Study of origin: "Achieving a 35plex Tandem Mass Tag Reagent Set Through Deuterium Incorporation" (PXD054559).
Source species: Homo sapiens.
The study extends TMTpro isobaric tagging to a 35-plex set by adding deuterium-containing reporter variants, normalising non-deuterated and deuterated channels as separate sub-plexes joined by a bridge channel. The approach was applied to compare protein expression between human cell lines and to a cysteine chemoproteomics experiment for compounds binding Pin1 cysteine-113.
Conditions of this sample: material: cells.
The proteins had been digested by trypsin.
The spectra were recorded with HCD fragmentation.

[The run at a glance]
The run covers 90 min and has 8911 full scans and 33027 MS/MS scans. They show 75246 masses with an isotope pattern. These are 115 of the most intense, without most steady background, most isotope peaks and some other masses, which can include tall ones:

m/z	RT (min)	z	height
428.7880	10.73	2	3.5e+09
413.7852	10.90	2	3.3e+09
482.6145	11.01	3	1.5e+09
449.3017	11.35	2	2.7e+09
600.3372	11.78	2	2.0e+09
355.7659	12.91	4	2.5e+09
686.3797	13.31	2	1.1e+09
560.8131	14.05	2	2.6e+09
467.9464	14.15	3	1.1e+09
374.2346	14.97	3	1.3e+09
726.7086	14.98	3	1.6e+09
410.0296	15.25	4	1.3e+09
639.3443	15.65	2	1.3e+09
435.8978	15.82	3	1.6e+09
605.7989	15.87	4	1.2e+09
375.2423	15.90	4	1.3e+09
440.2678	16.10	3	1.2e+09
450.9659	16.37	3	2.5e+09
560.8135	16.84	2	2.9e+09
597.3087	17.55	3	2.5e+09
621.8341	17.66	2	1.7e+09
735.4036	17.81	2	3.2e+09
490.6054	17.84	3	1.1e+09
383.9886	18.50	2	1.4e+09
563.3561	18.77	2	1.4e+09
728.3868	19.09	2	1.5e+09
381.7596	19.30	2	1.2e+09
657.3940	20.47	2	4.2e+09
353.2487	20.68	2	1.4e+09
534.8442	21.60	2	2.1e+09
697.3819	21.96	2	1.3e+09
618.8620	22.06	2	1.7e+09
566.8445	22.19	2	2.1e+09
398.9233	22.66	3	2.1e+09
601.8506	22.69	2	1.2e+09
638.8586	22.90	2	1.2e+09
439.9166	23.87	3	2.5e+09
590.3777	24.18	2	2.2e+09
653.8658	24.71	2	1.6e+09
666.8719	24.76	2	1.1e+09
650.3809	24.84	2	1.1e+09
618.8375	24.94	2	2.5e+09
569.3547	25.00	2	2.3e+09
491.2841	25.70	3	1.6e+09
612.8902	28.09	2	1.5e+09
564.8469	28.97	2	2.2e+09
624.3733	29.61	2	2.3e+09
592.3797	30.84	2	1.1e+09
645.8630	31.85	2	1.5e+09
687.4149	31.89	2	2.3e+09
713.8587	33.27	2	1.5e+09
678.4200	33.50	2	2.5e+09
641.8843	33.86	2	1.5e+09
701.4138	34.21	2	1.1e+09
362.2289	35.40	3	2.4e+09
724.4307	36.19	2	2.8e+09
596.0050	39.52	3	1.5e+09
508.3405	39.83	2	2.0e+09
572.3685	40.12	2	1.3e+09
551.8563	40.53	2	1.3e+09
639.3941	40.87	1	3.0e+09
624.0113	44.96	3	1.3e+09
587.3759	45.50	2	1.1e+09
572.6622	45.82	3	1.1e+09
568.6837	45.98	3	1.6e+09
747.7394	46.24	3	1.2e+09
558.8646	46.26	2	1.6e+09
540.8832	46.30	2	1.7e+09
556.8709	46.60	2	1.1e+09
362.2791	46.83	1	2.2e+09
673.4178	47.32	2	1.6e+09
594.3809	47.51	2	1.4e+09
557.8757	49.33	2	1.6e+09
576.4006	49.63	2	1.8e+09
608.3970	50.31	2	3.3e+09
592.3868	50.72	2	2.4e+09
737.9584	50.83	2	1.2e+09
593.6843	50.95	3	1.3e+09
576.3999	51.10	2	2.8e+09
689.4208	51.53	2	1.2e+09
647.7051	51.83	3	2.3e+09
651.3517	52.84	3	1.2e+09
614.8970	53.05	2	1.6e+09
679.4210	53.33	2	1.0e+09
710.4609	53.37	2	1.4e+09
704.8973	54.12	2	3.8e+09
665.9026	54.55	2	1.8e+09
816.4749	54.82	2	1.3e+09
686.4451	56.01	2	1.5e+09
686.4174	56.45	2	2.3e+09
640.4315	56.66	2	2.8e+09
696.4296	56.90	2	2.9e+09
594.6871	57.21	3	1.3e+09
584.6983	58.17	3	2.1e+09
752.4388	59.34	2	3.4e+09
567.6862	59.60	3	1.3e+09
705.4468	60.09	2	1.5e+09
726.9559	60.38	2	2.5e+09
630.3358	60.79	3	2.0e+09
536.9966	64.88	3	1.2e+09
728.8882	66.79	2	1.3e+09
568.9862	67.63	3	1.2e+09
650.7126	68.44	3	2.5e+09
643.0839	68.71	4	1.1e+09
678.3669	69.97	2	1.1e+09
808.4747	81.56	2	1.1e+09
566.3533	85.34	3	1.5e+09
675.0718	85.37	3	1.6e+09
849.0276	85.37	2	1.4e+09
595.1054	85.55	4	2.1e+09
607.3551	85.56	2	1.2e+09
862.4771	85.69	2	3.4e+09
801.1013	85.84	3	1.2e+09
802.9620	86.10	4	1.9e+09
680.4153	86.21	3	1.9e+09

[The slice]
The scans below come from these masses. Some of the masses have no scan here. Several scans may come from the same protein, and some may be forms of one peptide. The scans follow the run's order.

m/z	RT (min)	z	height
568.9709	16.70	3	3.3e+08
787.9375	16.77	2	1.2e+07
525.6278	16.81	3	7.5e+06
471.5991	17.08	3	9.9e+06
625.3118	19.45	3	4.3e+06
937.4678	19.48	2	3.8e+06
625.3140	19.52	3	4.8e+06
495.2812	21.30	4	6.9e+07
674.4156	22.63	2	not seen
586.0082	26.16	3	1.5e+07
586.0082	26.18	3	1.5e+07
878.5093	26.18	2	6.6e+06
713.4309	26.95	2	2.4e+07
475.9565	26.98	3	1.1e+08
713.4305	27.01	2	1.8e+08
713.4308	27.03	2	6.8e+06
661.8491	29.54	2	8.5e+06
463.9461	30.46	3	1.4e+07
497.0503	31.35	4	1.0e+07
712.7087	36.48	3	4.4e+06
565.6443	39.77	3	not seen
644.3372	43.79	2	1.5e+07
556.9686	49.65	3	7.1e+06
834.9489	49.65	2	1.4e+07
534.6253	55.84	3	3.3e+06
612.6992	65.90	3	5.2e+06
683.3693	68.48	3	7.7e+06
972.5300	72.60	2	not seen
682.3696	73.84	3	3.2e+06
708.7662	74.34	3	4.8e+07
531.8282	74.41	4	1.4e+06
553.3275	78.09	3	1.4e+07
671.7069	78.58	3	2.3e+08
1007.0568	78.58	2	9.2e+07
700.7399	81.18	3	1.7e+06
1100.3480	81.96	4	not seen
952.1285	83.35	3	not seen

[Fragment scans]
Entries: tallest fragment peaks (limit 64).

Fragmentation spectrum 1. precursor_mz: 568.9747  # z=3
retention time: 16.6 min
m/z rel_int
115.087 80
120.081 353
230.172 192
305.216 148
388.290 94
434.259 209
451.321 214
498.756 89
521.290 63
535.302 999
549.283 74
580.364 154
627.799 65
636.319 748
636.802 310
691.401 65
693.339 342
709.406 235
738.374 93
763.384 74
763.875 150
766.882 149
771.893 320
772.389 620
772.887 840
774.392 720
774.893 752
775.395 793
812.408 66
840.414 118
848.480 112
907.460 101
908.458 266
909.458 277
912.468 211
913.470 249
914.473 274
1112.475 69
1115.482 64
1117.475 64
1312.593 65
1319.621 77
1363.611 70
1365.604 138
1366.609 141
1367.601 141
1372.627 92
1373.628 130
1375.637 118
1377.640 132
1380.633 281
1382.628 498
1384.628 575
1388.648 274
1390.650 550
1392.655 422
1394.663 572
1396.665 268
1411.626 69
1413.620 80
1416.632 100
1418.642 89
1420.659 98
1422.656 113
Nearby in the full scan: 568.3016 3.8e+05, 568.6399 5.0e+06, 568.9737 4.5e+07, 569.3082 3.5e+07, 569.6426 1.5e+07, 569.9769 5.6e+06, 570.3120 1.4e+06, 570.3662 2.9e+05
Sequence: (tmtpro)-ESDGFREEK(tmtpro), 0.99
Peak labels: 120.081 (imm. F) | 305.216 (tag ion) | 434.259 (b1) | 451.321 (y1) | 498.756 (b6++) | 521.290 (b2) | 535.302 (y6++) | 580.364 (y2) | 627.799 (b8++) | 636.319 (b3) | 691.401 (y3-H2O) | 693.339 (b4) | 709.406 (y3) | 812.408 (a5) | 840.414 (b5) | 848.480 (y4-NH3)

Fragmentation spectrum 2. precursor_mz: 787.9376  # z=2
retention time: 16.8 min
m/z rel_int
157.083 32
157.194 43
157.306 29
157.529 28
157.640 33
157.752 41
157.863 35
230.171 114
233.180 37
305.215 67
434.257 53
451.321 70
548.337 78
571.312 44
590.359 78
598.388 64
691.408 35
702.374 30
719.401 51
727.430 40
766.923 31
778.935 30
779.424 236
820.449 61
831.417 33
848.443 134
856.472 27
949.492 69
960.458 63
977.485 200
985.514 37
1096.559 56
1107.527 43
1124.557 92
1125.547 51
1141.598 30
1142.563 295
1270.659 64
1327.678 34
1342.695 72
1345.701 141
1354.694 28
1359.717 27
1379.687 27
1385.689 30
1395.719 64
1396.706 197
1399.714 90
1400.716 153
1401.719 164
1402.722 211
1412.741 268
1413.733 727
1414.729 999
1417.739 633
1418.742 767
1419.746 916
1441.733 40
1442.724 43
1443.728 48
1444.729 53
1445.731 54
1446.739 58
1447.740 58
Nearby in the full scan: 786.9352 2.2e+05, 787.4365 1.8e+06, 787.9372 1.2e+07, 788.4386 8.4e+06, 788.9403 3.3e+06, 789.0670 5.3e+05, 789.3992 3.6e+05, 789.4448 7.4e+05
Sequence: (tmtpro)-EREEEFK(tmtpro), 0.99
Peak labels: 305.215 (tag ion) | 434.257 (b1) | 451.321 (y1) | 571.312 (y6++) | 590.359 (b2) | 598.388 (y2) | 691.408 (a3) | 702.374 (b3-NH3) | 719.401 (b3) | 727.430 (y3) | 778.935 (precursor-H2O++) | 779.424 (precursor-NH3++) | 820.449 (a4) | 831.417 (b4-NH3) | 848.443 (b4) | 856.472 (y4) | 949.492 (a5) | 960.458 (b5-NH3) | 977.485 (b5) | 985.514 (y5) | 1096.559 (a6) | 1107.527 (b6-NH3) | 1124.557 (b6)

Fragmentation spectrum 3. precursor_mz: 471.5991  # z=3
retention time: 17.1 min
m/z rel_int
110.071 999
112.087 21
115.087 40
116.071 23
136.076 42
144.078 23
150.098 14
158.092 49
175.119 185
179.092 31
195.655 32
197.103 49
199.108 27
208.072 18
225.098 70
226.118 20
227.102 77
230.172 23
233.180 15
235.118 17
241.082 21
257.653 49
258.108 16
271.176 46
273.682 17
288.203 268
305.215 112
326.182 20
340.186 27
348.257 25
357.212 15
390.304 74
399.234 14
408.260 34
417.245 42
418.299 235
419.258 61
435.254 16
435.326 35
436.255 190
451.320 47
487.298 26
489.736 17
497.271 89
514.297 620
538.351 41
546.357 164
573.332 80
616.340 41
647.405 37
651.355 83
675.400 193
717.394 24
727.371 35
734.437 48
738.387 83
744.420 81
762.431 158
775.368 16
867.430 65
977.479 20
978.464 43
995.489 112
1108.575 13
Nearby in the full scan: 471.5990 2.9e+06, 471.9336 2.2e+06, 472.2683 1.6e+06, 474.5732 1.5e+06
Sequence: (tmtpro)-IQESHPELR, 0.99
Peak labels: 110.071 (imm. H) | 112.087 (imm. R-NH3) | 158.092 (y1-NH3) | 175.119 (y1) | 197.103 (internal SH-CO) | 199.108 (internal PE-CO) | 225.098 (internal SH) | 227.102 (internal PE) | 235.118 (internal HP) | 257.653 (y4++) | 258.108 (internal QE) | 271.176 (y2-NH3) | 288.203 (y2) | 305.215 (tag ion) | 326.182 (y5++) | 340.186 (internal PEL) | 390.304 (a1) | 399.234 (y3-H2O) | 417.245 (y3) | 418.299 (b1) | 489.736 (y8-NH3++) | 497.271 (y4-NH3) | 514.297 (y4) | 546.357 (b2) | 647.405 (a3) | 651.355 (y5) | 675.400 (b3) | 734.437 (a4) | 738.387 (y6) | 744.420 (b4-H2O) | 762.431 (b4) | 867.430 (y7) | 977.479 (y8-H2O) | 978.464 (y8-NH3) | 995.489 (y8)

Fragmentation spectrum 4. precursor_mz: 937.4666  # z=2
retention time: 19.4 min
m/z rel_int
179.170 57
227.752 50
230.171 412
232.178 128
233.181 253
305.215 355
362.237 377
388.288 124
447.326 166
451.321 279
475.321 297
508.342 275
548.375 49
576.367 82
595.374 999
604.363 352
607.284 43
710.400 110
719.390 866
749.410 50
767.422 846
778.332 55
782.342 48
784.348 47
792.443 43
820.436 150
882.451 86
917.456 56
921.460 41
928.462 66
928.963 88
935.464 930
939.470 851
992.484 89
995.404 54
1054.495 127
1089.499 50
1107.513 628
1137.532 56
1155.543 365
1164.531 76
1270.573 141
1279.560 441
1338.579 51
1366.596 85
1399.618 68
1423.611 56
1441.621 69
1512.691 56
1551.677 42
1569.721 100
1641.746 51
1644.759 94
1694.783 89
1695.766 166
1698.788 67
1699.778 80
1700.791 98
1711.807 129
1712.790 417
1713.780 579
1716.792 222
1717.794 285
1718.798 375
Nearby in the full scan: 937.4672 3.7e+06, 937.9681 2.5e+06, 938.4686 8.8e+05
Sequence: (tmtpro)-GLEDTDGDGDSGK(tmtpro), 0.99
Peak labels: 305.215 (tag ion) | 362.237 (b1) | 447.326 (a2) | 451.321 (y1) | 475.321 (b2) | 508.342 (y2) | 576.367 (a3) | 595.374 (y3) | 604.363 (b3) | 710.400 (y4) | 719.390 (b4) | 749.410 (y5-H2O) | 767.422 (y5) | 792.443 (a5) | 820.436 (b5) | 882.451 (y6) | 917.456 (b6-H2O) | 921.460 (y7-H2O) | 928.462 (precursor-H2O++) | 928.963 (precursor-NH3++) | 935.464 (b6) | 939.470 (y7) | 992.484 (b7) | 1054.495 (y8) | 1089.499 (b8-H2O) | 1107.513 (b8) | 1137.532 (y9-H2O) | 1155.543 (y9) | 1164.531 (b9) | 1270.573 (y10) | 1279.560 (b10) | 1366.596 (b11) | 1399.618 (y11) | 1423.611 (b12) | 1512.691 (y12)

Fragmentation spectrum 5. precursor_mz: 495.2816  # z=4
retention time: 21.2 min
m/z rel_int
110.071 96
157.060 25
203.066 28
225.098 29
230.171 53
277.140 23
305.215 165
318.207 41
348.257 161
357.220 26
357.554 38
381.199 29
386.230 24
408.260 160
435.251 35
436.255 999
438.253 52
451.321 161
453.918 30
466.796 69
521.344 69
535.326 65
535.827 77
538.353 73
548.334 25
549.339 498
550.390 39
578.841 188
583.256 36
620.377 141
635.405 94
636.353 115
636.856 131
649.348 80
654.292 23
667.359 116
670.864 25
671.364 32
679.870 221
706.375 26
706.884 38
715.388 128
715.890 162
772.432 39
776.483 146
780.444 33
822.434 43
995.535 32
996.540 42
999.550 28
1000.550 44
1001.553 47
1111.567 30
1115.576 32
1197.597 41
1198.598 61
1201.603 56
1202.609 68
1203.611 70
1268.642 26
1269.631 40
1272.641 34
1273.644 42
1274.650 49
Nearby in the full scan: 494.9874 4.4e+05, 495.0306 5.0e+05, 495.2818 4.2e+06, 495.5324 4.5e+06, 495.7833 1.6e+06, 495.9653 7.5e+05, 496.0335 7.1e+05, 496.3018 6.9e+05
Sequence: (tmtpro)-MIASDSHRPEVK(tmtpro), 0.99
Peak labels: 110.071 (imm. H) | 203.066 (internal SD) | 225.098 (internal SH) | 305.215 (tag ion) | 357.220 (y6+++) | 381.199 (internal SHR) | 386.230 (y7+++) | 408.260 (a1) | 436.255 (b1) | 451.321 (y1) | 466.796 (y5++) | 521.344 (a2) | 535.326 (y6++) | 535.827 (y6++ 13C) | 549.339 (b2) | 550.390 (y2) | 578.841 (y7++) | 620.377 (b3) | 636.353 (y8++) | 636.856 (y8++ 13C) | 670.864 (y9-H2O++) | 671.364 (y9-NH3++) | 679.870 (y9++) | 715.388 (y10++) | 715.890 (y10++ 13C) | 776.483 (y4) | 822.434 (b5)

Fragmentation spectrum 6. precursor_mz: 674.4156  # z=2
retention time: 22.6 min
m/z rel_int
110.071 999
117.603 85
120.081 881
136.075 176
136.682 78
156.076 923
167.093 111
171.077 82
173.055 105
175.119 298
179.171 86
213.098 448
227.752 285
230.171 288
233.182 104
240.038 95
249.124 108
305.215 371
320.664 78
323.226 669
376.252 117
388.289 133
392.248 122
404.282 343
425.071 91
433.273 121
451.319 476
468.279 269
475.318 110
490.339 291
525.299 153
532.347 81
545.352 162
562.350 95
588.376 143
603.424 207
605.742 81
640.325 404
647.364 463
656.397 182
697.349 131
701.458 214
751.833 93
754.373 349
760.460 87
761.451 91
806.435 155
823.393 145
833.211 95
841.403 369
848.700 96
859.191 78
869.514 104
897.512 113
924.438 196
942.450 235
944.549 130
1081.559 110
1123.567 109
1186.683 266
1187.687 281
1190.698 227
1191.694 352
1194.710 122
Sequence: (tmtpro)-VAGDLHK(tmtpro), 0.99
Peak labels: 110.071 (imm. H) | 305.215 (tag ion) | 404.282 (b1) | 451.319 (y1) | 475.318 (b2) | 532.347 (b3) | 588.376 (y2) | 647.364 (b4) | 701.458 (y3) | 760.460 (b5) | 869.514 (a6) | 897.512 (b6) | 944.549 (y6)

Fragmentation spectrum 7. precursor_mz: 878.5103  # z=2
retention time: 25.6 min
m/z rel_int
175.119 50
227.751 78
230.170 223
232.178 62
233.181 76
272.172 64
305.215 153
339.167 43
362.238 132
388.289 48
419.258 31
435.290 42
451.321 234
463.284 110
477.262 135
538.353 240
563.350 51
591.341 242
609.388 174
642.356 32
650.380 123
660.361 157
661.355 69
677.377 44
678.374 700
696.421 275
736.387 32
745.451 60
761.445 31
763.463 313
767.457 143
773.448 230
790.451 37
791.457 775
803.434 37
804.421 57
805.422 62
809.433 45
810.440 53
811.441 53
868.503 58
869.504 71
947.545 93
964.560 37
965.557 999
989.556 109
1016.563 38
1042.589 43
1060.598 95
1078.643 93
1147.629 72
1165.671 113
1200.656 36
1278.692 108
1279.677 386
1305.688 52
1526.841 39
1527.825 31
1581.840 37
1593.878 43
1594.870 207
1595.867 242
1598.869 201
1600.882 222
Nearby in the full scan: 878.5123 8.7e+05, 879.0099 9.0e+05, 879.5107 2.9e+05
Sequence: (tmtpro)-GTQSLPTASASK(tmtpro), 0.99
Peak labels: 305.215 (tag ion) | 362.238 (b1) | 435.290 (a2) | 451.321 (y1) | 463.284 (b2) | 538.353 (y2) | 563.350 (a3) | 591.341 (b3) | 609.388 (y3) | 650.380 (a4) | 660.361 (b4-H2O) | 661.355 (b4-NH3) | 678.374 (b4) | 696.421 (y4) | 763.463 (a5) | 767.457 (y5) | 773.448 (b5-H2O) | 791.457 (b5) | 868.503 (y6) | 869.504 (precursor-H2O++) | 947.545 (y7-H2O) | 965.557 (y7) | 989.556 (b7) | 1042.589 (b8-H2O) | 1060.598 (b8) | 1078.643 (y8) | 1147.629 (b9) | 1165.671 (y9) | 1200.656 (b10-H2O) | 1305.688 (b11)

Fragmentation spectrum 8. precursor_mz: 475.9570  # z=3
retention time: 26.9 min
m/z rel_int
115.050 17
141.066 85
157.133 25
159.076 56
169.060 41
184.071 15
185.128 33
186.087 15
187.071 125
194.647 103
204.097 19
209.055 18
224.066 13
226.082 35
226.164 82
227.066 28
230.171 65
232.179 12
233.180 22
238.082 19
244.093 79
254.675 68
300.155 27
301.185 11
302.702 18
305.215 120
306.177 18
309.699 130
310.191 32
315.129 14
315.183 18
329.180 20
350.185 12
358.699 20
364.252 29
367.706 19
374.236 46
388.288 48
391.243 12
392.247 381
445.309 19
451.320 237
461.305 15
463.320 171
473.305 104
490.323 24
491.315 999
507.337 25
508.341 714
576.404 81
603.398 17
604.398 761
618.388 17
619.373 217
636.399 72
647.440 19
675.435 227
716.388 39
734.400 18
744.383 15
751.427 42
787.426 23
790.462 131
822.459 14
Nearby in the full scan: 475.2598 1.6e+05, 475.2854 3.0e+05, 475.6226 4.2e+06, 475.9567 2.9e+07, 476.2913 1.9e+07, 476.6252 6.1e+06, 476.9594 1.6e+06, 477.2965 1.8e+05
Sequence: (tmtpro)-SVLADQGK(tmtpro), 0.99
Peak labels: 157.133 (internal LA-CO) | 159.076 (internal AD-CO) | 185.128 (internal LA) | 186.087 (internal QG) | 187.071 (internal AD) | 226.164 (y1++) | 244.093 (internal DQ) | 254.675 (y2++) | 300.155 (internal LAD) | 305.215 (tag ion) | 310.191 (y3-NH3++) | 315.129 (internal ADQ) | 364.252 (a1) | 367.706 (y4-NH3++) | 392.247 (b1) | 451.320 (y1) | 463.320 (a2) | 473.305 (b2-H2O) | 491.315 (b2) | 508.341 (y2) | 576.404 (a3) | 604.398 (b3) | 618.388 (y3-H2O) | 619.373 (y3-NH3) | 636.399 (y3) | 647.440 (a4) | 675.435 (b4) | 734.400 (y4-NH3) | 751.427 (y4) | 790.462 (b5) | 822.459 (y5)

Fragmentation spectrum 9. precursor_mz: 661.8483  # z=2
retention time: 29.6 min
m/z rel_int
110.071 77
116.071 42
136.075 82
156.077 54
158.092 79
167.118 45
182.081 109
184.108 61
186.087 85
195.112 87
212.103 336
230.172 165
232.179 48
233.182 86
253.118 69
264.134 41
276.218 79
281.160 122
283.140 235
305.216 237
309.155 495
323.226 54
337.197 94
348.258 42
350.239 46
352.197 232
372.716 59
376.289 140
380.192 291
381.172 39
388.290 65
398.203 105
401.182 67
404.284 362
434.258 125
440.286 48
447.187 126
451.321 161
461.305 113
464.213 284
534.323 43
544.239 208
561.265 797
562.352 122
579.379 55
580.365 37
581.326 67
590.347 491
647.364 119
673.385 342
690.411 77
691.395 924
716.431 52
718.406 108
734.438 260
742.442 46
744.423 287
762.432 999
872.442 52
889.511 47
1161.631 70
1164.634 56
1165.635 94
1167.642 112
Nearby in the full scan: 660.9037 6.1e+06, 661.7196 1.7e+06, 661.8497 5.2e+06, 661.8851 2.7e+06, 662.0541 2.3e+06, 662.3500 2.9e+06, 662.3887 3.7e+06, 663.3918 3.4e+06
Sequence: (tmtpro)-VGETAPPNAY, 0.99
Peak labels: 136.075 (imm. Y) | 158.092 (internal NA-CO) | 167.118 (internal PP-CO) | 182.081 (y1) | 184.108 (internal PN-CO) | 186.087 (internal NA) | 195.112 (internal PP) | 212.103 (internal PN) | 253.118 (y2) | 283.140 (internal PNA) | 305.216 (tag ion) | 309.155 (internal PPN) | 376.289 (a1) | 380.192 (internal APPN) | 404.284 (b1) | 447.187 (y4-NH3) | 461.305 (b2) | 464.213 (y4) | 544.239 (y5-NH3) | 561.265 (y5) | 562.352 (a3) | 590.347 (b3) | 673.385 (b4-H2O) | 691.395 (b4) | 734.438 (a5) | 744.423 (b5-H2O) | 762.432 (b5)

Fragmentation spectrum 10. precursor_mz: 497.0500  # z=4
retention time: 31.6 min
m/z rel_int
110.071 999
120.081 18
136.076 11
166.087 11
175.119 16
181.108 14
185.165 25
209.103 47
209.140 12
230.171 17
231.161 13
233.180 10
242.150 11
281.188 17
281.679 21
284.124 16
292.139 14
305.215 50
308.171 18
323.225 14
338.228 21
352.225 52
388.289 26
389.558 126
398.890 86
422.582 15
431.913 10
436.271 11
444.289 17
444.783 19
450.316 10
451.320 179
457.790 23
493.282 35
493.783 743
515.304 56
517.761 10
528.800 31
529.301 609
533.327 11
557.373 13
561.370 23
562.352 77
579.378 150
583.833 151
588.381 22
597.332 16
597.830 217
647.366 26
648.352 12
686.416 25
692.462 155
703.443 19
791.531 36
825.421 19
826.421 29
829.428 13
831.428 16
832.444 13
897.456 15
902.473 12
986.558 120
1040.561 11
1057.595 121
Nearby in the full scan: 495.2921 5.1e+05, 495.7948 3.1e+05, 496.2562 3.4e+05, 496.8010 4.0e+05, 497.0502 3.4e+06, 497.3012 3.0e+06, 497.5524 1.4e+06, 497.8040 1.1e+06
Sequence: (tmtpro)-RIEPADAHVLQK(tmtpro), 0.99
Peak labels: 110.071 (imm. H) | 181.108 (internal AH-CO) | 209.103 (internal AH) | 231.161 (b1++) | 242.150 (internal LQ) | 281.679 (y2-NH3++) | 284.124 (internal PAD) | 305.215 (tag ion) | 308.171 (internal AHV) | 352.225 (b3++) | 398.890 (b8+++) | 431.913 (b9+++) | 436.271 (b5++) | 451.320 (y1) | 493.783 (b6++) | 529.301 (b7++) | 557.373 (b2-NH3) | 561.370 (y2-H2O) | 562.352 (y2-NH3) | 579.378 (y2) | 597.830 (b8++) | 647.366 (b9++) | 686.416 (b3-NH3) | 692.462 (y3) | 703.443 (b3) | 791.531 (y4) | 986.558 (b6) | 1040.561 (b7-NH3) | 1057.595 (b7)

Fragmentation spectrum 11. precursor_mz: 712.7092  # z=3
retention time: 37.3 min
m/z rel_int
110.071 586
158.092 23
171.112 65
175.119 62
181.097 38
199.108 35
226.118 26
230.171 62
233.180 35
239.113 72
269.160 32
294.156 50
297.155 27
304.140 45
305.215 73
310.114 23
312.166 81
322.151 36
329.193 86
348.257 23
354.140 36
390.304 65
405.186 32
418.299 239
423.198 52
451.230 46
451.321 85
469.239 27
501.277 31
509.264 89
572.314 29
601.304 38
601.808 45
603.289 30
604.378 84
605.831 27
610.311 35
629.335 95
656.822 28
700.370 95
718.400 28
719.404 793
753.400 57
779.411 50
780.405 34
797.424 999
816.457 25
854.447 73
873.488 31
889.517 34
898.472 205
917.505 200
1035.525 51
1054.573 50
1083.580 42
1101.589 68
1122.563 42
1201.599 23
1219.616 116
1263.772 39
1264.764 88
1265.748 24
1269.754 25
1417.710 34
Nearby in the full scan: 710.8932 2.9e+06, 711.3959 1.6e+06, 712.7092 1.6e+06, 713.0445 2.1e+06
Sequence: (tmtpro)-IWDPTPSHTPAGAATPGR, 0.99
Peak labels: 110.071 (imm. H) | 158.092 (y1-NH3) | 171.112 (internal PT-CO) | 175.119 (y1) | 181.097 (internal PT-H2O) | 199.108 (internal PT) | 226.118 (internal PAG) | 239.113 (internal HT) | 297.155 (internal PAGA) | 304.140 (internal PSH-H2O) | 305.215 (tag ion) | 312.166 (y3-NH3) | 322.151 (internal PSH) | 329.193 (y3) | 390.304 (a1) | 418.299 (b1) | 423.198 (internal TPSH) | 469.239 (internal PAGAAT) | 501.277 (y5) | 509.264 (y11-H2O++) | 572.314 (y6) | 601.304 (y13-H2O++) | 601.808 (y13-H2O++ 13C) | 604.378 (b2) | 610.311 (y13++) | 629.335 (y7) | 700.370 (y8) | 719.404 (b3) | 779.411 (y9-H2O) | 780.405 (y9-NH3) | 797.424 (y9) | 816.457 (b4) | 898.472 (y10) | 917.505 (b5) | 1035.525 (y11) | 1083.580 (b7-H2O) | 1101.589 (b7) | 1122.563 (y12) | 1201.599 (y13-H2O) | 1219.616 (y13) | 1417.710 (y15)

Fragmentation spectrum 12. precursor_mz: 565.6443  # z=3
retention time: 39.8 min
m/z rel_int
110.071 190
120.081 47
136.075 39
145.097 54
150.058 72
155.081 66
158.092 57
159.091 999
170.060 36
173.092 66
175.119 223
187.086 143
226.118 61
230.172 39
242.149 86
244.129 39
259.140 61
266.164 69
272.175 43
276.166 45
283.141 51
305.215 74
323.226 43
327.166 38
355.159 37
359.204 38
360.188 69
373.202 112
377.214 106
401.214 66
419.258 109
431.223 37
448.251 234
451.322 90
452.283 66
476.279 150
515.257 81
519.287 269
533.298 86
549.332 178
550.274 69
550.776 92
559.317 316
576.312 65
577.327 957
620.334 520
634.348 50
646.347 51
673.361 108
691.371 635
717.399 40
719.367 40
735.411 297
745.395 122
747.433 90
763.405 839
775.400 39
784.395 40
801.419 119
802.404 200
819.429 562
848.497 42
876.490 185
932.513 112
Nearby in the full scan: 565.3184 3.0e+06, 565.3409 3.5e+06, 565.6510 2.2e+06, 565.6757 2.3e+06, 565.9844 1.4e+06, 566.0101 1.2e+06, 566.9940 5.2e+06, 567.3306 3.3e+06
Sequence: (tmtpro)-NGTWLQATAATTR, 0.99
Peak labels: 145.097 (internal AT-CO) | 155.081 (internal AT-H2O) | 158.092 (y1-NH3) | 159.091 (imm. W) | 173.092 (internal AT) | 175.119 (y1) | 226.118 (internal ATA-H2O) | 242.149 (internal LQ) | 244.129 (internal ATA) | 259.140 (y2-NH3) | 276.166 (y2) | 305.215 (tag ion) | 359.204 (y3-H2O) | 360.188 (y3-NH3) | 377.214 (y3) | 401.214 (y8-H2O++) | 419.258 (b1) | 431.223 (y4-NH3) | 448.251 (y4) | 476.279 (b2) | 519.287 (y5) | 549.332 (a3) | 559.317 (b3-H2O) | 577.327 (b3) | 620.334 (y6) | 673.361 (y7-H2O) | 691.371 (y7) | 735.411 (a4) | 745.395 (b4-H2O) | 763.405 (b4) | 801.419 (y8-H2O) | 802.404 (y8-NH3) | 819.429 (y8) | 848.497 (a5) | 876.490 (b5) | 932.513 (y9)

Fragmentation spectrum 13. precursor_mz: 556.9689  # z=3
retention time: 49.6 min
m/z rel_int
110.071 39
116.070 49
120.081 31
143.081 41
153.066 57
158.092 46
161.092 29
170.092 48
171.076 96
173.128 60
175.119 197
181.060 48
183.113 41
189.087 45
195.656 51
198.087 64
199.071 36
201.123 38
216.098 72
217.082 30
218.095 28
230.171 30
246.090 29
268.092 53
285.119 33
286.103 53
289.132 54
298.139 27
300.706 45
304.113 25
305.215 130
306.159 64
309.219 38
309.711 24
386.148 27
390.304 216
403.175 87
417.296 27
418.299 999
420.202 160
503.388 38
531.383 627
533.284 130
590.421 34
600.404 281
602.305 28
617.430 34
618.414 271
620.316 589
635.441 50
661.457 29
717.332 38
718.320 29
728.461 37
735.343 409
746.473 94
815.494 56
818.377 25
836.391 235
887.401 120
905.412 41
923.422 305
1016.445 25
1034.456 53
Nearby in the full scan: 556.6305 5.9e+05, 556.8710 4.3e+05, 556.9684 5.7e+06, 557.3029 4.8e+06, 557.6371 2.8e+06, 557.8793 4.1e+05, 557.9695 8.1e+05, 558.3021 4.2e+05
Sequence: (tmtpro)-ILSQSTDSLNMR, 0.99
Peak labels: 158.092 (y1-NH3) | 161.092 (internal ST-CO) | 171.076 (internal ST-H2O) | 173.128 (internal LS-CO) | 175.119 (y1) | 183.113 (internal LS-H2O) | 189.087 (internal ST) | 198.087 (internal SQ-H2O) | 199.071 (internal TD-H2O) | 201.123 (internal LS) | 216.098 (internal SQ) | 217.082 (internal TD) | 218.095 (internal NM-CO) | 246.090 (internal NM) | 286.103 (internal STD-H2O) | 289.132 (y2-NH3) | 304.113 (internal STD) | 305.215 (tag ion) | 306.159 (y2) | 390.304 (a1) | 403.175 (y3-NH3) | 418.299 (b1) | 420.202 (y3) | 503.388 (a2) | 531.383 (b2) | 533.284 (y4) | 590.421 (a3) | 600.404 (b3-H2O) | 602.305 (y5-H2O) | 618.414 (b3) | 620.316 (y5) | 717.332 (y6-H2O) | 718.320 (y6-NH3) | 728.461 (b4-H2O) | 735.343 (y6) | 746.473 (b4) | 815.494 (b5-H2O) | 818.377 (y7-H2O) | 836.391 (y7) | 905.412 (y8-H2O) | 923.422 (y8) | 1034.456 (y9-NH3)

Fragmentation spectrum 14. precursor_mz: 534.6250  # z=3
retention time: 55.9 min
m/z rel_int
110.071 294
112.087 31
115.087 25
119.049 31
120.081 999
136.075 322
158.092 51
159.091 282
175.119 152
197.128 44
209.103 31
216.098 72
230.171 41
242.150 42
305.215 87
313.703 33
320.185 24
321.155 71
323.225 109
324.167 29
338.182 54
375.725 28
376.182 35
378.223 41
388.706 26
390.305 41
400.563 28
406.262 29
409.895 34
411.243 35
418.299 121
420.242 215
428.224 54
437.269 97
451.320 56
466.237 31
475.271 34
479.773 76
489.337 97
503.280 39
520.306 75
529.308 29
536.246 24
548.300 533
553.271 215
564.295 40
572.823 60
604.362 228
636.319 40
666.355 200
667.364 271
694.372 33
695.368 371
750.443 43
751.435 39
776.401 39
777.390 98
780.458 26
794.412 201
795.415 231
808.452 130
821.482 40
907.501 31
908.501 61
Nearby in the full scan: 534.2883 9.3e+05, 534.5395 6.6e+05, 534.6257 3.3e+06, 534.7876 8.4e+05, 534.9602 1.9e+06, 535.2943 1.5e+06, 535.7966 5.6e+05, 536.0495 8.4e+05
Sequence: (tmtpro)-DQFLQLSQYR, 0.99
Peak labels: 112.087 (imm. R-NH3) | 120.081 (imm. F) | 136.075 (imm. Y) | 158.092 (y1-NH3) | 175.119 (y1) | 216.098 (internal SQ) | 242.150 (internal LQ) | 305.215 (tag ion) | 321.155 (y2-NH3) | 338.182 (y2) | 388.706 (y6-H2O++) | 420.242 (b1) | 466.237 (y3) | 520.306 (a2) | 536.246 (y4-NH3) | 548.300 (b2) | 553.271 (y4) | 666.355 (y5) | 695.368 (b3) | 776.401 (y6-H2O) | 777.390 (y6-NH3) | 780.458 (a4) | 794.412 (y6) | 808.452 (b4) | 907.501 (y7)

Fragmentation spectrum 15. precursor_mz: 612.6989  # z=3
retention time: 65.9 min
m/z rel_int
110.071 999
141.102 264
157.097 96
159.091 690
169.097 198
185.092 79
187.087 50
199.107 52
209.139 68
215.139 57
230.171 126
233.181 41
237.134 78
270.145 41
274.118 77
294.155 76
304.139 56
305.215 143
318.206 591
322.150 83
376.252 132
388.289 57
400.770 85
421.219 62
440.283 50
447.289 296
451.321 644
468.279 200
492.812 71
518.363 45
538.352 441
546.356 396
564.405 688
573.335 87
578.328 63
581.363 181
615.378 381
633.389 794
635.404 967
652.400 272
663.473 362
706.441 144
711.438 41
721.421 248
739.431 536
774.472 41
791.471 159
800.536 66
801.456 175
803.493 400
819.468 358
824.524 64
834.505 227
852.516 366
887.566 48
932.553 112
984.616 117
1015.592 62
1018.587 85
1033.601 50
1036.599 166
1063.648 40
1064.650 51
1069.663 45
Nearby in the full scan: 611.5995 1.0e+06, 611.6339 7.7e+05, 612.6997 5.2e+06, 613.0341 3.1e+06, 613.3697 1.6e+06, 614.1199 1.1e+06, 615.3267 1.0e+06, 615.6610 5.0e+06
Sequence: (tmtpro)-AAVSWLTPAPSK(tmtpro), 0.99
Peak labels: 141.102 (internal PA-CO) | 157.097 (internal PS-CO) | 159.091 (imm. W) | 169.097 (internal PA) | 185.092 (internal PS) | 199.107 (internal TP) | 215.139 (internal LT) | 270.145 (internal TPA) | 274.118 (internal SW) | 305.215 (tag ion) | 318.206 (y3++) | 376.252 (b1) | 447.289 (b2) | 451.321 (y1) | 518.363 (a3) | 538.352 (y2) | 546.356 (b3) | 615.378 (b4-H2O) | 633.389 (b4) | 635.404 (y3) | 706.441 (y4) | 791.471 (a5) | 801.456 (b5-H2O) | 803.493 (y5) | 819.468 (b5) | 932.553 (b6) | 1015.592 (b7-H2O) | 1033.601 (b7)
Likely interfering peptide: (tmtpro)-YLASLPSHVLK(tmtpro), 3+, precursor 612.71. Ions: 564.405 (y2) | 581.363 (b2) | 652.400 (b3) | 663.473 (y3) | 739.431 (b4) | 800.536 (y4) | 852.516 (b5) | 887.566 (y5) | 984.616 (y6) | 1036.599 (b7)

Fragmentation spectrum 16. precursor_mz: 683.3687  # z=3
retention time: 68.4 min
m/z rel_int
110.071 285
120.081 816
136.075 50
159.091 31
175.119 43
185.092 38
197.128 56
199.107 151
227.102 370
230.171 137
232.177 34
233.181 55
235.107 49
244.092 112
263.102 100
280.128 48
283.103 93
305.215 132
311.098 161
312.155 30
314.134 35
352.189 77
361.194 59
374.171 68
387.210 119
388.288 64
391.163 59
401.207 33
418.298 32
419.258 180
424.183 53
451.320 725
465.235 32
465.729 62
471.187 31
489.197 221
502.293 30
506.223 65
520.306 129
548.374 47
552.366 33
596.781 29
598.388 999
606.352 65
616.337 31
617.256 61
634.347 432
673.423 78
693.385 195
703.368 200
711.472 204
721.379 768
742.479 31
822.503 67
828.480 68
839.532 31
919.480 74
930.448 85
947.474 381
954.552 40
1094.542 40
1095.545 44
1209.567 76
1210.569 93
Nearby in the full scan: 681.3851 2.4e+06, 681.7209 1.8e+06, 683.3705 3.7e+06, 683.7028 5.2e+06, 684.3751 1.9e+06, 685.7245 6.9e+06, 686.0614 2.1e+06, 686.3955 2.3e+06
Sequence: (tmtpro)-NTNSPEFDQLFK(tmtpro), 0.99
Peak labels: 120.081 (imm. F) | 185.092 (internal SP) | 199.107 (internal PE-CO) | 227.102 (internal PE) | 235.107 (internal FD-CO) | 244.092 (internal DQ) | 263.102 (internal FD) | 305.215 (tag ion) | 314.134 (internal SPE) | 374.171 (internal PEF) | 391.163 (internal FDQ) | 419.258 (b1) | 451.320 (y1) | 489.197 (internal PEFD) | 502.293 (b2-H2O) | 520.306 (b2) | 598.388 (y2) | 606.352 (a3) | 616.337 (b3-H2O) | 617.256 (internal PEFDQ) | 634.347 (b3) | 693.385 (a4) | 703.368 (b4-H2O) | 711.472 (y3) | 721.379 (b4) | 822.503 (y4-NH3) | 839.532 (y4) | 919.480 (a6) | 930.448 (b6-NH3) | 947.474 (b6) | 954.552 (y5) | 1094.542 (b7) | 1095.545 (b7 13C) | 1209.567 (b8) | 1210.569 (b8 13C)

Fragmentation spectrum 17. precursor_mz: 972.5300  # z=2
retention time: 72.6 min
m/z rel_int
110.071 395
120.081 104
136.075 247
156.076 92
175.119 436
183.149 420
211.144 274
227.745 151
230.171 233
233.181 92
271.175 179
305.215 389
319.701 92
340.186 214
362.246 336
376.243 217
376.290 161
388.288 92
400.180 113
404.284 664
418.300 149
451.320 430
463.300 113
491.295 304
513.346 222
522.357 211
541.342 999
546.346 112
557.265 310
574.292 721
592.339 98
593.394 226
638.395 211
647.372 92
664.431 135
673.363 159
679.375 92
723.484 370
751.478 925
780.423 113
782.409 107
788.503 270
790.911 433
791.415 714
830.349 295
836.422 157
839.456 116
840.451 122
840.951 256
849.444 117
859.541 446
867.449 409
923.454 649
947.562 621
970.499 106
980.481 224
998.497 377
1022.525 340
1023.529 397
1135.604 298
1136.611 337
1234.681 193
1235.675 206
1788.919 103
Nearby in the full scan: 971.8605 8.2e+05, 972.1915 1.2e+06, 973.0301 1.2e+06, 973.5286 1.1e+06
Sequence: no confident match

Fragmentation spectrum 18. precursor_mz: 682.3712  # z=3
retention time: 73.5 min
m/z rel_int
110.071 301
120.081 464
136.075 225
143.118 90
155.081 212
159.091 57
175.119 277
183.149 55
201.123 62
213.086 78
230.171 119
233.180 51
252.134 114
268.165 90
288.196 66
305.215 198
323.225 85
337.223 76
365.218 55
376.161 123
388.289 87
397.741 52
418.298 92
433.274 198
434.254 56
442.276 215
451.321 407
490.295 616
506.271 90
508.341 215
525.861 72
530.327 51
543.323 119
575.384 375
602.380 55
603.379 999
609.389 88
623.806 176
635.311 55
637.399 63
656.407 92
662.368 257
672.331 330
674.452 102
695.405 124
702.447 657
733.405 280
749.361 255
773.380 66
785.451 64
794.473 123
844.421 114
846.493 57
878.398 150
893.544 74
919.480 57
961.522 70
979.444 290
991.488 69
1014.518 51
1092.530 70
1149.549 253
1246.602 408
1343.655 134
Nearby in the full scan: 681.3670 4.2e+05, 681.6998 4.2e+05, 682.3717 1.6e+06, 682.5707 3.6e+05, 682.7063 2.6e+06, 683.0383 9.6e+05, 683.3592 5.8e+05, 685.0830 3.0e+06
Sequence: (tmtpro)-QGIVPPGLTENELW(diox)R, 0.90
Peak labels: 155.081 (internal PG) | 159.091 (imm. W) | 175.119 (y1) | 252.134 (internal PPG) | 268.165 (internal PGL) | 305.215 (tag ion) | 365.218 (internal PPGL) | 376.161 (y2-NH3) | 433.274 (b1) | 490.295 (b2) | 506.271 (y3) | 575.384 (a3) | 603.379 (b3) | 623.806 (y10++) | 635.311 (y4) | 672.331 (y11++) | 674.452 (a4) | 702.447 (b4) | 749.361 (y5) | 878.398 (y6) | 979.444 (y7) | 1092.530 (y8) | 1149.549 (y9) | 1246.602 (y10) | 1343.655 (y11)

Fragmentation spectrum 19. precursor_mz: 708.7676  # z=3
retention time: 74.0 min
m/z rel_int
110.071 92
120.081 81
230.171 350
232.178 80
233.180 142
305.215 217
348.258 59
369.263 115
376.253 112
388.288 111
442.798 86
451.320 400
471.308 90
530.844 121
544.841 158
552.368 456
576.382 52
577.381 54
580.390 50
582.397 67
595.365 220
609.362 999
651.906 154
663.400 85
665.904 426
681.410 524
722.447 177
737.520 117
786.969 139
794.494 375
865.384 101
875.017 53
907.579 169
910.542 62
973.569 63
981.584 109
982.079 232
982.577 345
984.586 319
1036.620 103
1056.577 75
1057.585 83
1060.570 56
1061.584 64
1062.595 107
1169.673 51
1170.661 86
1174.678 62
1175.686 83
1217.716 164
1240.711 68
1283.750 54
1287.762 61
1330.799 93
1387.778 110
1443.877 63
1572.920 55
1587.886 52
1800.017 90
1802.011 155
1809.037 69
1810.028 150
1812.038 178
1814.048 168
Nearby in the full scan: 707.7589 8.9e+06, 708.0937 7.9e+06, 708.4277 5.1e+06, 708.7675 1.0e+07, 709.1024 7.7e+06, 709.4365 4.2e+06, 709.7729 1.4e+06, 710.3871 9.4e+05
Sequence: (tmtpro)-K(tmtpro)FGFEIIETK(tmtpro), 0.99
Peak labels: 120.081 (imm. F) | 305.215 (tag ion) | 369.263 (b1++) | 442.798 (b2++) | 451.320 (y1) | 471.308 (b3++) | 544.841 (b4++) | 552.368 (y2) | 609.362 (b5++) | 663.400 (y3-H2O) | 665.904 (b6++) | 681.410 (y3) | 722.447 (b7++) | 737.520 (b1) | 786.969 (b8++) | 794.494 (y4) | 907.579 (y5) | 1036.620 (y6) | 1217.716 (b5) | 1240.711 (y8) | 1330.799 (b6) | 1387.778 (y9) | 1443.877 (b7) | 1572.920 (b8)

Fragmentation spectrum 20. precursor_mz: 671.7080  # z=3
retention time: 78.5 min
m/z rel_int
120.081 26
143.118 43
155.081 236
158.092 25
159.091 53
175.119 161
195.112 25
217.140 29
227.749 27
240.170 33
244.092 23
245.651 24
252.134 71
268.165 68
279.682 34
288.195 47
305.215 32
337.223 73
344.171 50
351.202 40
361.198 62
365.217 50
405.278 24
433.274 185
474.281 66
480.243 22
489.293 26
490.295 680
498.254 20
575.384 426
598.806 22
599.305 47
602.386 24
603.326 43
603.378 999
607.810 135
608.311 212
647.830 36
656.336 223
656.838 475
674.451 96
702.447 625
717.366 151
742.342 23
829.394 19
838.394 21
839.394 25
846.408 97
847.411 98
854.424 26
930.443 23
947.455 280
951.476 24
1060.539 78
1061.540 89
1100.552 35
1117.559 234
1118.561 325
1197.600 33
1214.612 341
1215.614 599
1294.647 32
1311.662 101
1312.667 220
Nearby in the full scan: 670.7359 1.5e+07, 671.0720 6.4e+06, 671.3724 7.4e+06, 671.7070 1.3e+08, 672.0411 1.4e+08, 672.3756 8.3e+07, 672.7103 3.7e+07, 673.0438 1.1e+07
Relative to scan 18, this peptide measures about 31.99 Da lighter. Recurring here: scan 18's b1, b2, b3, b4 and y1. Shifted by that mass: that scan's y3 to 474.281, y4 to 603.326, y5 to 717.366, y6 to 846.408, y7 to 947.455.
Sequence: (tmtpro)-QGIVPPGLTENELWR, 0.99
Peak labels: 155.081 (internal PG) | 158.092 (y1-NH3) | 159.091 (imm. W) | 175.119 (y1) | 195.112 (internal PP) | 244.092 (internal EN) | 252.134 (internal PPG) | 268.165 (internal PGL) | 305.215 (tag ion) | 344.171 (y2-NH3) | 351.202 (internal VPPG) | 361.198 (y2) | 365.217 (internal PPGL) | 405.278 (a1) | 433.274 (b1) | 474.281 (y3) | 490.295 (b2) | 498.254 (internal PGLTE) | 575.384 (a3) | 598.806 (y10-H2O++) | 603.326 (y4) | 603.378 (b3) | 607.810 (y10++) | 656.336 (y11++) | 674.451 (a4) | 702.447 (b4) | 717.366 (y5) | 846.408 (y6) | 847.411 (y6 13C) | 947.455 (y7) | 1060.539 (y8) | 1061.540 (y8 13C) | 1117.559 (y9) | 1118.561 (y9 13C) | 1214.612 (y10) | 1294.647 (y11-NH3) | 1311.662 (y11)

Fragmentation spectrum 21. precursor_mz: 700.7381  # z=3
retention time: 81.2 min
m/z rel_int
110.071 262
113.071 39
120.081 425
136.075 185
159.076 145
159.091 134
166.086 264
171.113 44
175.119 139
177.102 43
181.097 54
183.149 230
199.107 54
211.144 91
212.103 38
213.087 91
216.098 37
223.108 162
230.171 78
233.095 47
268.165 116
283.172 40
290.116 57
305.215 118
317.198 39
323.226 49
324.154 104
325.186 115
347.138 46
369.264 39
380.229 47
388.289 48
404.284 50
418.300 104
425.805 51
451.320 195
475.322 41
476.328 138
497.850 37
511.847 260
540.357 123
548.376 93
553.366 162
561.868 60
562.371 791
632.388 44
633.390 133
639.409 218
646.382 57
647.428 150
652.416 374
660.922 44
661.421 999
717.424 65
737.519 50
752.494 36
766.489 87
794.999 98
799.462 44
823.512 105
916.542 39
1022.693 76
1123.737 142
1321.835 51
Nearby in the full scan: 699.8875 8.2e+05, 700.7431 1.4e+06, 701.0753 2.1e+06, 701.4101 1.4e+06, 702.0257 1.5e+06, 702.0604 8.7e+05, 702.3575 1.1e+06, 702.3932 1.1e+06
Sequence: (tmtpro)-K(tmtpro)LTATPTPLGGMTGF, 0.99
Peak labels: 120.081 (imm. F) | 159.076 (internal TG) | 166.086 (y1) | 171.113 (internal LG) | 181.097 (internal TP-H2O) | 183.149 (internal PL-CO) | 199.107 (internal TP) | 211.144 (internal PL) | 223.108 (y2) | 233.095 (internal MT) | 268.165 (internal PLG) | 290.116 (internal GMT) | 305.215 (tag ion) | 324.154 (y3) | 325.186 (internal PLGG) | 347.138 (internal GGMT) | 369.264 (b1++) | 425.805 (b2++) | 476.328 (b3++) | 511.847 (b4++) | 553.366 (b5-H2O++) | 562.371 (b5++) | 652.416 (b7-H2O++) | 661.421 (b7++) | 737.519 (b1) | 766.489 (b9++) | 794.999 (b10++) | 823.512 (b11++) | 1022.693 (b4) | 1123.737 (b5) | 1321.835 (b7)

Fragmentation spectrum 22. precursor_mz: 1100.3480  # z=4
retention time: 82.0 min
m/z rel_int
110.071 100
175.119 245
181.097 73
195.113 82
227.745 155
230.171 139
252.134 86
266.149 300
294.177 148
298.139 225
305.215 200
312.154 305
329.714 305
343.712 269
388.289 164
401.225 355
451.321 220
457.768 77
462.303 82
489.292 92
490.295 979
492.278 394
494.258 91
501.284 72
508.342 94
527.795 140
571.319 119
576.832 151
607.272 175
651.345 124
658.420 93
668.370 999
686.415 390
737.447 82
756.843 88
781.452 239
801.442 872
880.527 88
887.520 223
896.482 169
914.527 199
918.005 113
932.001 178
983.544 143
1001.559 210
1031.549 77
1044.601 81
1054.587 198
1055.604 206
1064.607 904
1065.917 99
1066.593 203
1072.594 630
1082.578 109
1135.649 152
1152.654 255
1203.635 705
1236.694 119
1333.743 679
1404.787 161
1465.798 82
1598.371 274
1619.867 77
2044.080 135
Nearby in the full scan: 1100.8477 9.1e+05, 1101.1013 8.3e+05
Sequence: (tmtpro)-GQPVDLSAMPPAPEDLK(tmtpro)PQQASQAPTAPSVIPPAVER, 0.99
Peak labels: 175.119 (y1) | 195.113 (internal PP) | 266.149 (internal PPA) | 298.139 (internal APE) | 305.215 (tag ion) | 312.154 (internal PVD) | 462.303 (a2) | 490.295 (b2) | 494.258 (internal PPAVE) | 571.319 (y5) | 607.272 (internal PPAPED) | 651.345 (y6-NH3) | 658.420 (a4) | 668.370 (y6) | 686.415 (b4) | 781.452 (y7) | 801.442 (b5) | 880.527 (y8) | 887.520 (internal PEDLK(tmtpro)) | 914.527 (b6) | 983.544 (b7-H2O) | 1001.559 (b7) | 1044.601 (a8) | 1054.587 (b8-H2O) | 1064.607 (y10) | 1065.917 (y28+++) | 1072.594 (b8) | 1135.649 (y11) | 1203.635 (b9) | 1236.694 (y12) | 1333.743 (y13) | 1404.787 (y14) | 1465.798 (y25++) | 1598.371 (y28++) | 1619.867 (y16) | 2044.080 (y20)

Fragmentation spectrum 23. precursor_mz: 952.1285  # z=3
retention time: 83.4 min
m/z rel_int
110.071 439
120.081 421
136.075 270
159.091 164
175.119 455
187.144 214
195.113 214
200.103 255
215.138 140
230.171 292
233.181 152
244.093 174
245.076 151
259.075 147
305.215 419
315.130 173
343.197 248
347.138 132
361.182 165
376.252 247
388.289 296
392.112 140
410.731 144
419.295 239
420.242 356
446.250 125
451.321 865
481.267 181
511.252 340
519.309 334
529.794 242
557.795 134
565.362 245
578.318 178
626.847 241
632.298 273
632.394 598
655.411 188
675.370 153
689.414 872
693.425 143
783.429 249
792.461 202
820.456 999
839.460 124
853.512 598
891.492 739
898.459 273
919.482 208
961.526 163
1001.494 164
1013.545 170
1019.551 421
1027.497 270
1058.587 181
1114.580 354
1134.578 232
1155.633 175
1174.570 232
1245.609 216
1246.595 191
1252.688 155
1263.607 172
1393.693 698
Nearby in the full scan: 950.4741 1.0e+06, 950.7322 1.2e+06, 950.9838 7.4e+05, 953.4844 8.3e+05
Sequence: (tmtpro)-DVLGMAQDEM(ox)AQAFEDW(diox)NK(tmtpro), 0.90
Peak labels: 120.081 (imm. F) | 159.091 (imm. W) | 200.103 (internal AQ) | 244.093 (internal QD) | 245.076 (internal DE) | 305.215 (tag ion) | 315.130 (internal AQD) | 347.138 (internal M(ox)AQ) | 392.112 (internal DEM(ox)) | 420.242 (b1) | 451.321 (y1) | 519.309 (b2) | 565.362 (y2) | 632.394 (b3) | 689.414 (b4) | 783.429 (y3) | 792.461 (a5) | 820.456 (b5) | 891.492 (b6) | 898.459 (y4) | 1019.551 (b7) | 1027.497 (y5) | 1134.578 (b8) | 1174.570 (y6) | 1245.609 (y7) | 1246.595 (b9-NH3)

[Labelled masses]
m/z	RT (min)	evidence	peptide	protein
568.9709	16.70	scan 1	(tmtpro)-ESDGFREEK(tmtpro)	BCLAF1
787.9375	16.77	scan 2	(tmtpro)-EREEEFK(tmtpro)	BCLAF1
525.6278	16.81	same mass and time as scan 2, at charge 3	(tmtpro)-EREEEFK(tmtpro)	BCLAF1
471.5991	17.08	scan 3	(tmtpro)-IQESHPELR	SFXN1
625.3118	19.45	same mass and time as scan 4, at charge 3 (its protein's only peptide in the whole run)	(tmtpro)-GLEDTDGDGDSGK(tmtpro)	DDX51 (rests on one peptide)
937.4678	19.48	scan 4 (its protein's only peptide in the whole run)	(tmtpro)-GLEDTDGDGDSGK(tmtpro)	DDX51 (rests on one peptide)
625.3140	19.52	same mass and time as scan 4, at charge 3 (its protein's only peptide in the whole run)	(tmtpro)-GLEDTDGDGDSGK(tmtpro)	DDX51 (rests on one peptide)
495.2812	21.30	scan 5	(tmtpro)-MIASDSHRPEVK(tmtpro)	BCLAF1
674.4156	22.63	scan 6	(tmtpro)-VAGDLHK(tmtpro)	KTN1
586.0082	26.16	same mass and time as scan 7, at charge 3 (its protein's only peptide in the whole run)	(tmtpro)-GTQSLPTASASK(tmtpro)	AUP1 (rests on one peptide)
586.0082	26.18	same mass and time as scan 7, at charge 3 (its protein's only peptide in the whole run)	(tmtpro)-GTQSLPTASASK(tmtpro)	AUP1 (rests on one peptide)
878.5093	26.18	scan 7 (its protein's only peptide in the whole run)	(tmtpro)-GTQSLPTASASK(tmtpro)	AUP1 (rests on one peptide)
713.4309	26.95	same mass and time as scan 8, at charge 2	(tmtpro)-SVLADQGK(tmtpro)	BCLAF1
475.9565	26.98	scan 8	(tmtpro)-SVLADQGK(tmtpro)	BCLAF1
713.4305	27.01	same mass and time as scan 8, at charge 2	(tmtpro)-SVLADQGK(tmtpro)	BCLAF1
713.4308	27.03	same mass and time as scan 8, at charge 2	(tmtpro)-SVLADQGK(tmtpro)	BCLAF1
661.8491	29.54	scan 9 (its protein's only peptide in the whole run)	(tmtpro)-VGETAPPNAY	DDOST (rests on one peptide)
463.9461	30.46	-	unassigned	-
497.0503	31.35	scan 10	(tmtpro)-RIEPADAHVLQK(tmtpro)	NAA50
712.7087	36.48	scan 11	(tmtpro)-IWDPTPSHTPAGAATPGR	SF3B1
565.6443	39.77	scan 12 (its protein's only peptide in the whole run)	(tmtpro)-NGTWLQATAATTR	DPH7 (rests on one peptide)
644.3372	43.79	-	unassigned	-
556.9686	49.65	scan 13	(tmtpro)-ILSQSTDSLNMR	ARHGEF2
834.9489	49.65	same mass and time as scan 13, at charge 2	(tmtpro)-ILSQSTDSLNMR	ARHGEF2
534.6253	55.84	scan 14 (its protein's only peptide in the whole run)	(tmtpro)-DQFLQLSQYR	H6PD (rests on one peptide)
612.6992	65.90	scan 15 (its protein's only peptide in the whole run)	(tmtpro)-AAVSWLTPAPSK(tmtpro)	ISG20L2 (rests on one peptide)
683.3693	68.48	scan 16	(tmtpro)-NTNSPEFDQLFK(tmtpro)	CC2D1B
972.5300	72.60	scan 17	unassigned	-
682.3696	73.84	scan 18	(tmtpro)-QGIVPPGLTENELW(diox)R	SFXN1
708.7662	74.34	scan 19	(tmtpro)-K(tmtpro)FGFEIIETK(tmtpro)	NAA50
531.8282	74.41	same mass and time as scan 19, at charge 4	(tmtpro)-K(tmtpro)FGFEIIETK(tmtpro)	NAA50
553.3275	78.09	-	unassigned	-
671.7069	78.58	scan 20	(tmtpro)-QGIVPPGLTENELWR	SFXN1
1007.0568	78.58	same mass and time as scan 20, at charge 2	(tmtpro)-QGIVPPGLTENELWR	SFXN1
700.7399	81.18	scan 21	(tmtpro)-K(tmtpro)LTATPTPLGGMTGF	SF3B1
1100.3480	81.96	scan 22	(tmtpro)-GQPVDLSAMPPAPEDLK(tmtpro)PQQASQAPTAPSVIPPAVER	CC2D1B
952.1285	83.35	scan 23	(tmtpro)-DVLGMAQDEM(ox)AQAFEDW(diox)NK(tmtpro)	PGD

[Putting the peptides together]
- Scans 1, 2, 5 and 8: 4 peptides of Bcl-2-associated transcription factor 1 (BCLAF1, Q9NYF8). These scans cover residues 414-421, 449-457, 537-548 and 772-778 of its 920 residues.
- Scans 3, 18 and 20: 2 peptides of Sideroflexin-1 (SFXN1, Q9H9B4). These scans cover residues 56-70 and 306-314 of its 322 residues.
- Scans 10 and 19: 2 peptides of N-alpha-acetyltransferase 50 (NAA50, Q9GZZ1). These scans cover residues 126-135 and 141-152 of its 169 residues.
- Scans 11 and 21: 2 peptides of Splicing factor 3B subunit 1 (SF3B1, O75533). These scans cover residues 253-270 and 430-444 of its 1304 residues.
- Scans 16 and 22: 2 peptides of Coiled-coil and C2 domain-containing protein 1B (CC2D1B, Q5T0F9). These scans cover residues 326-362 and 748-759 of its 858 residues.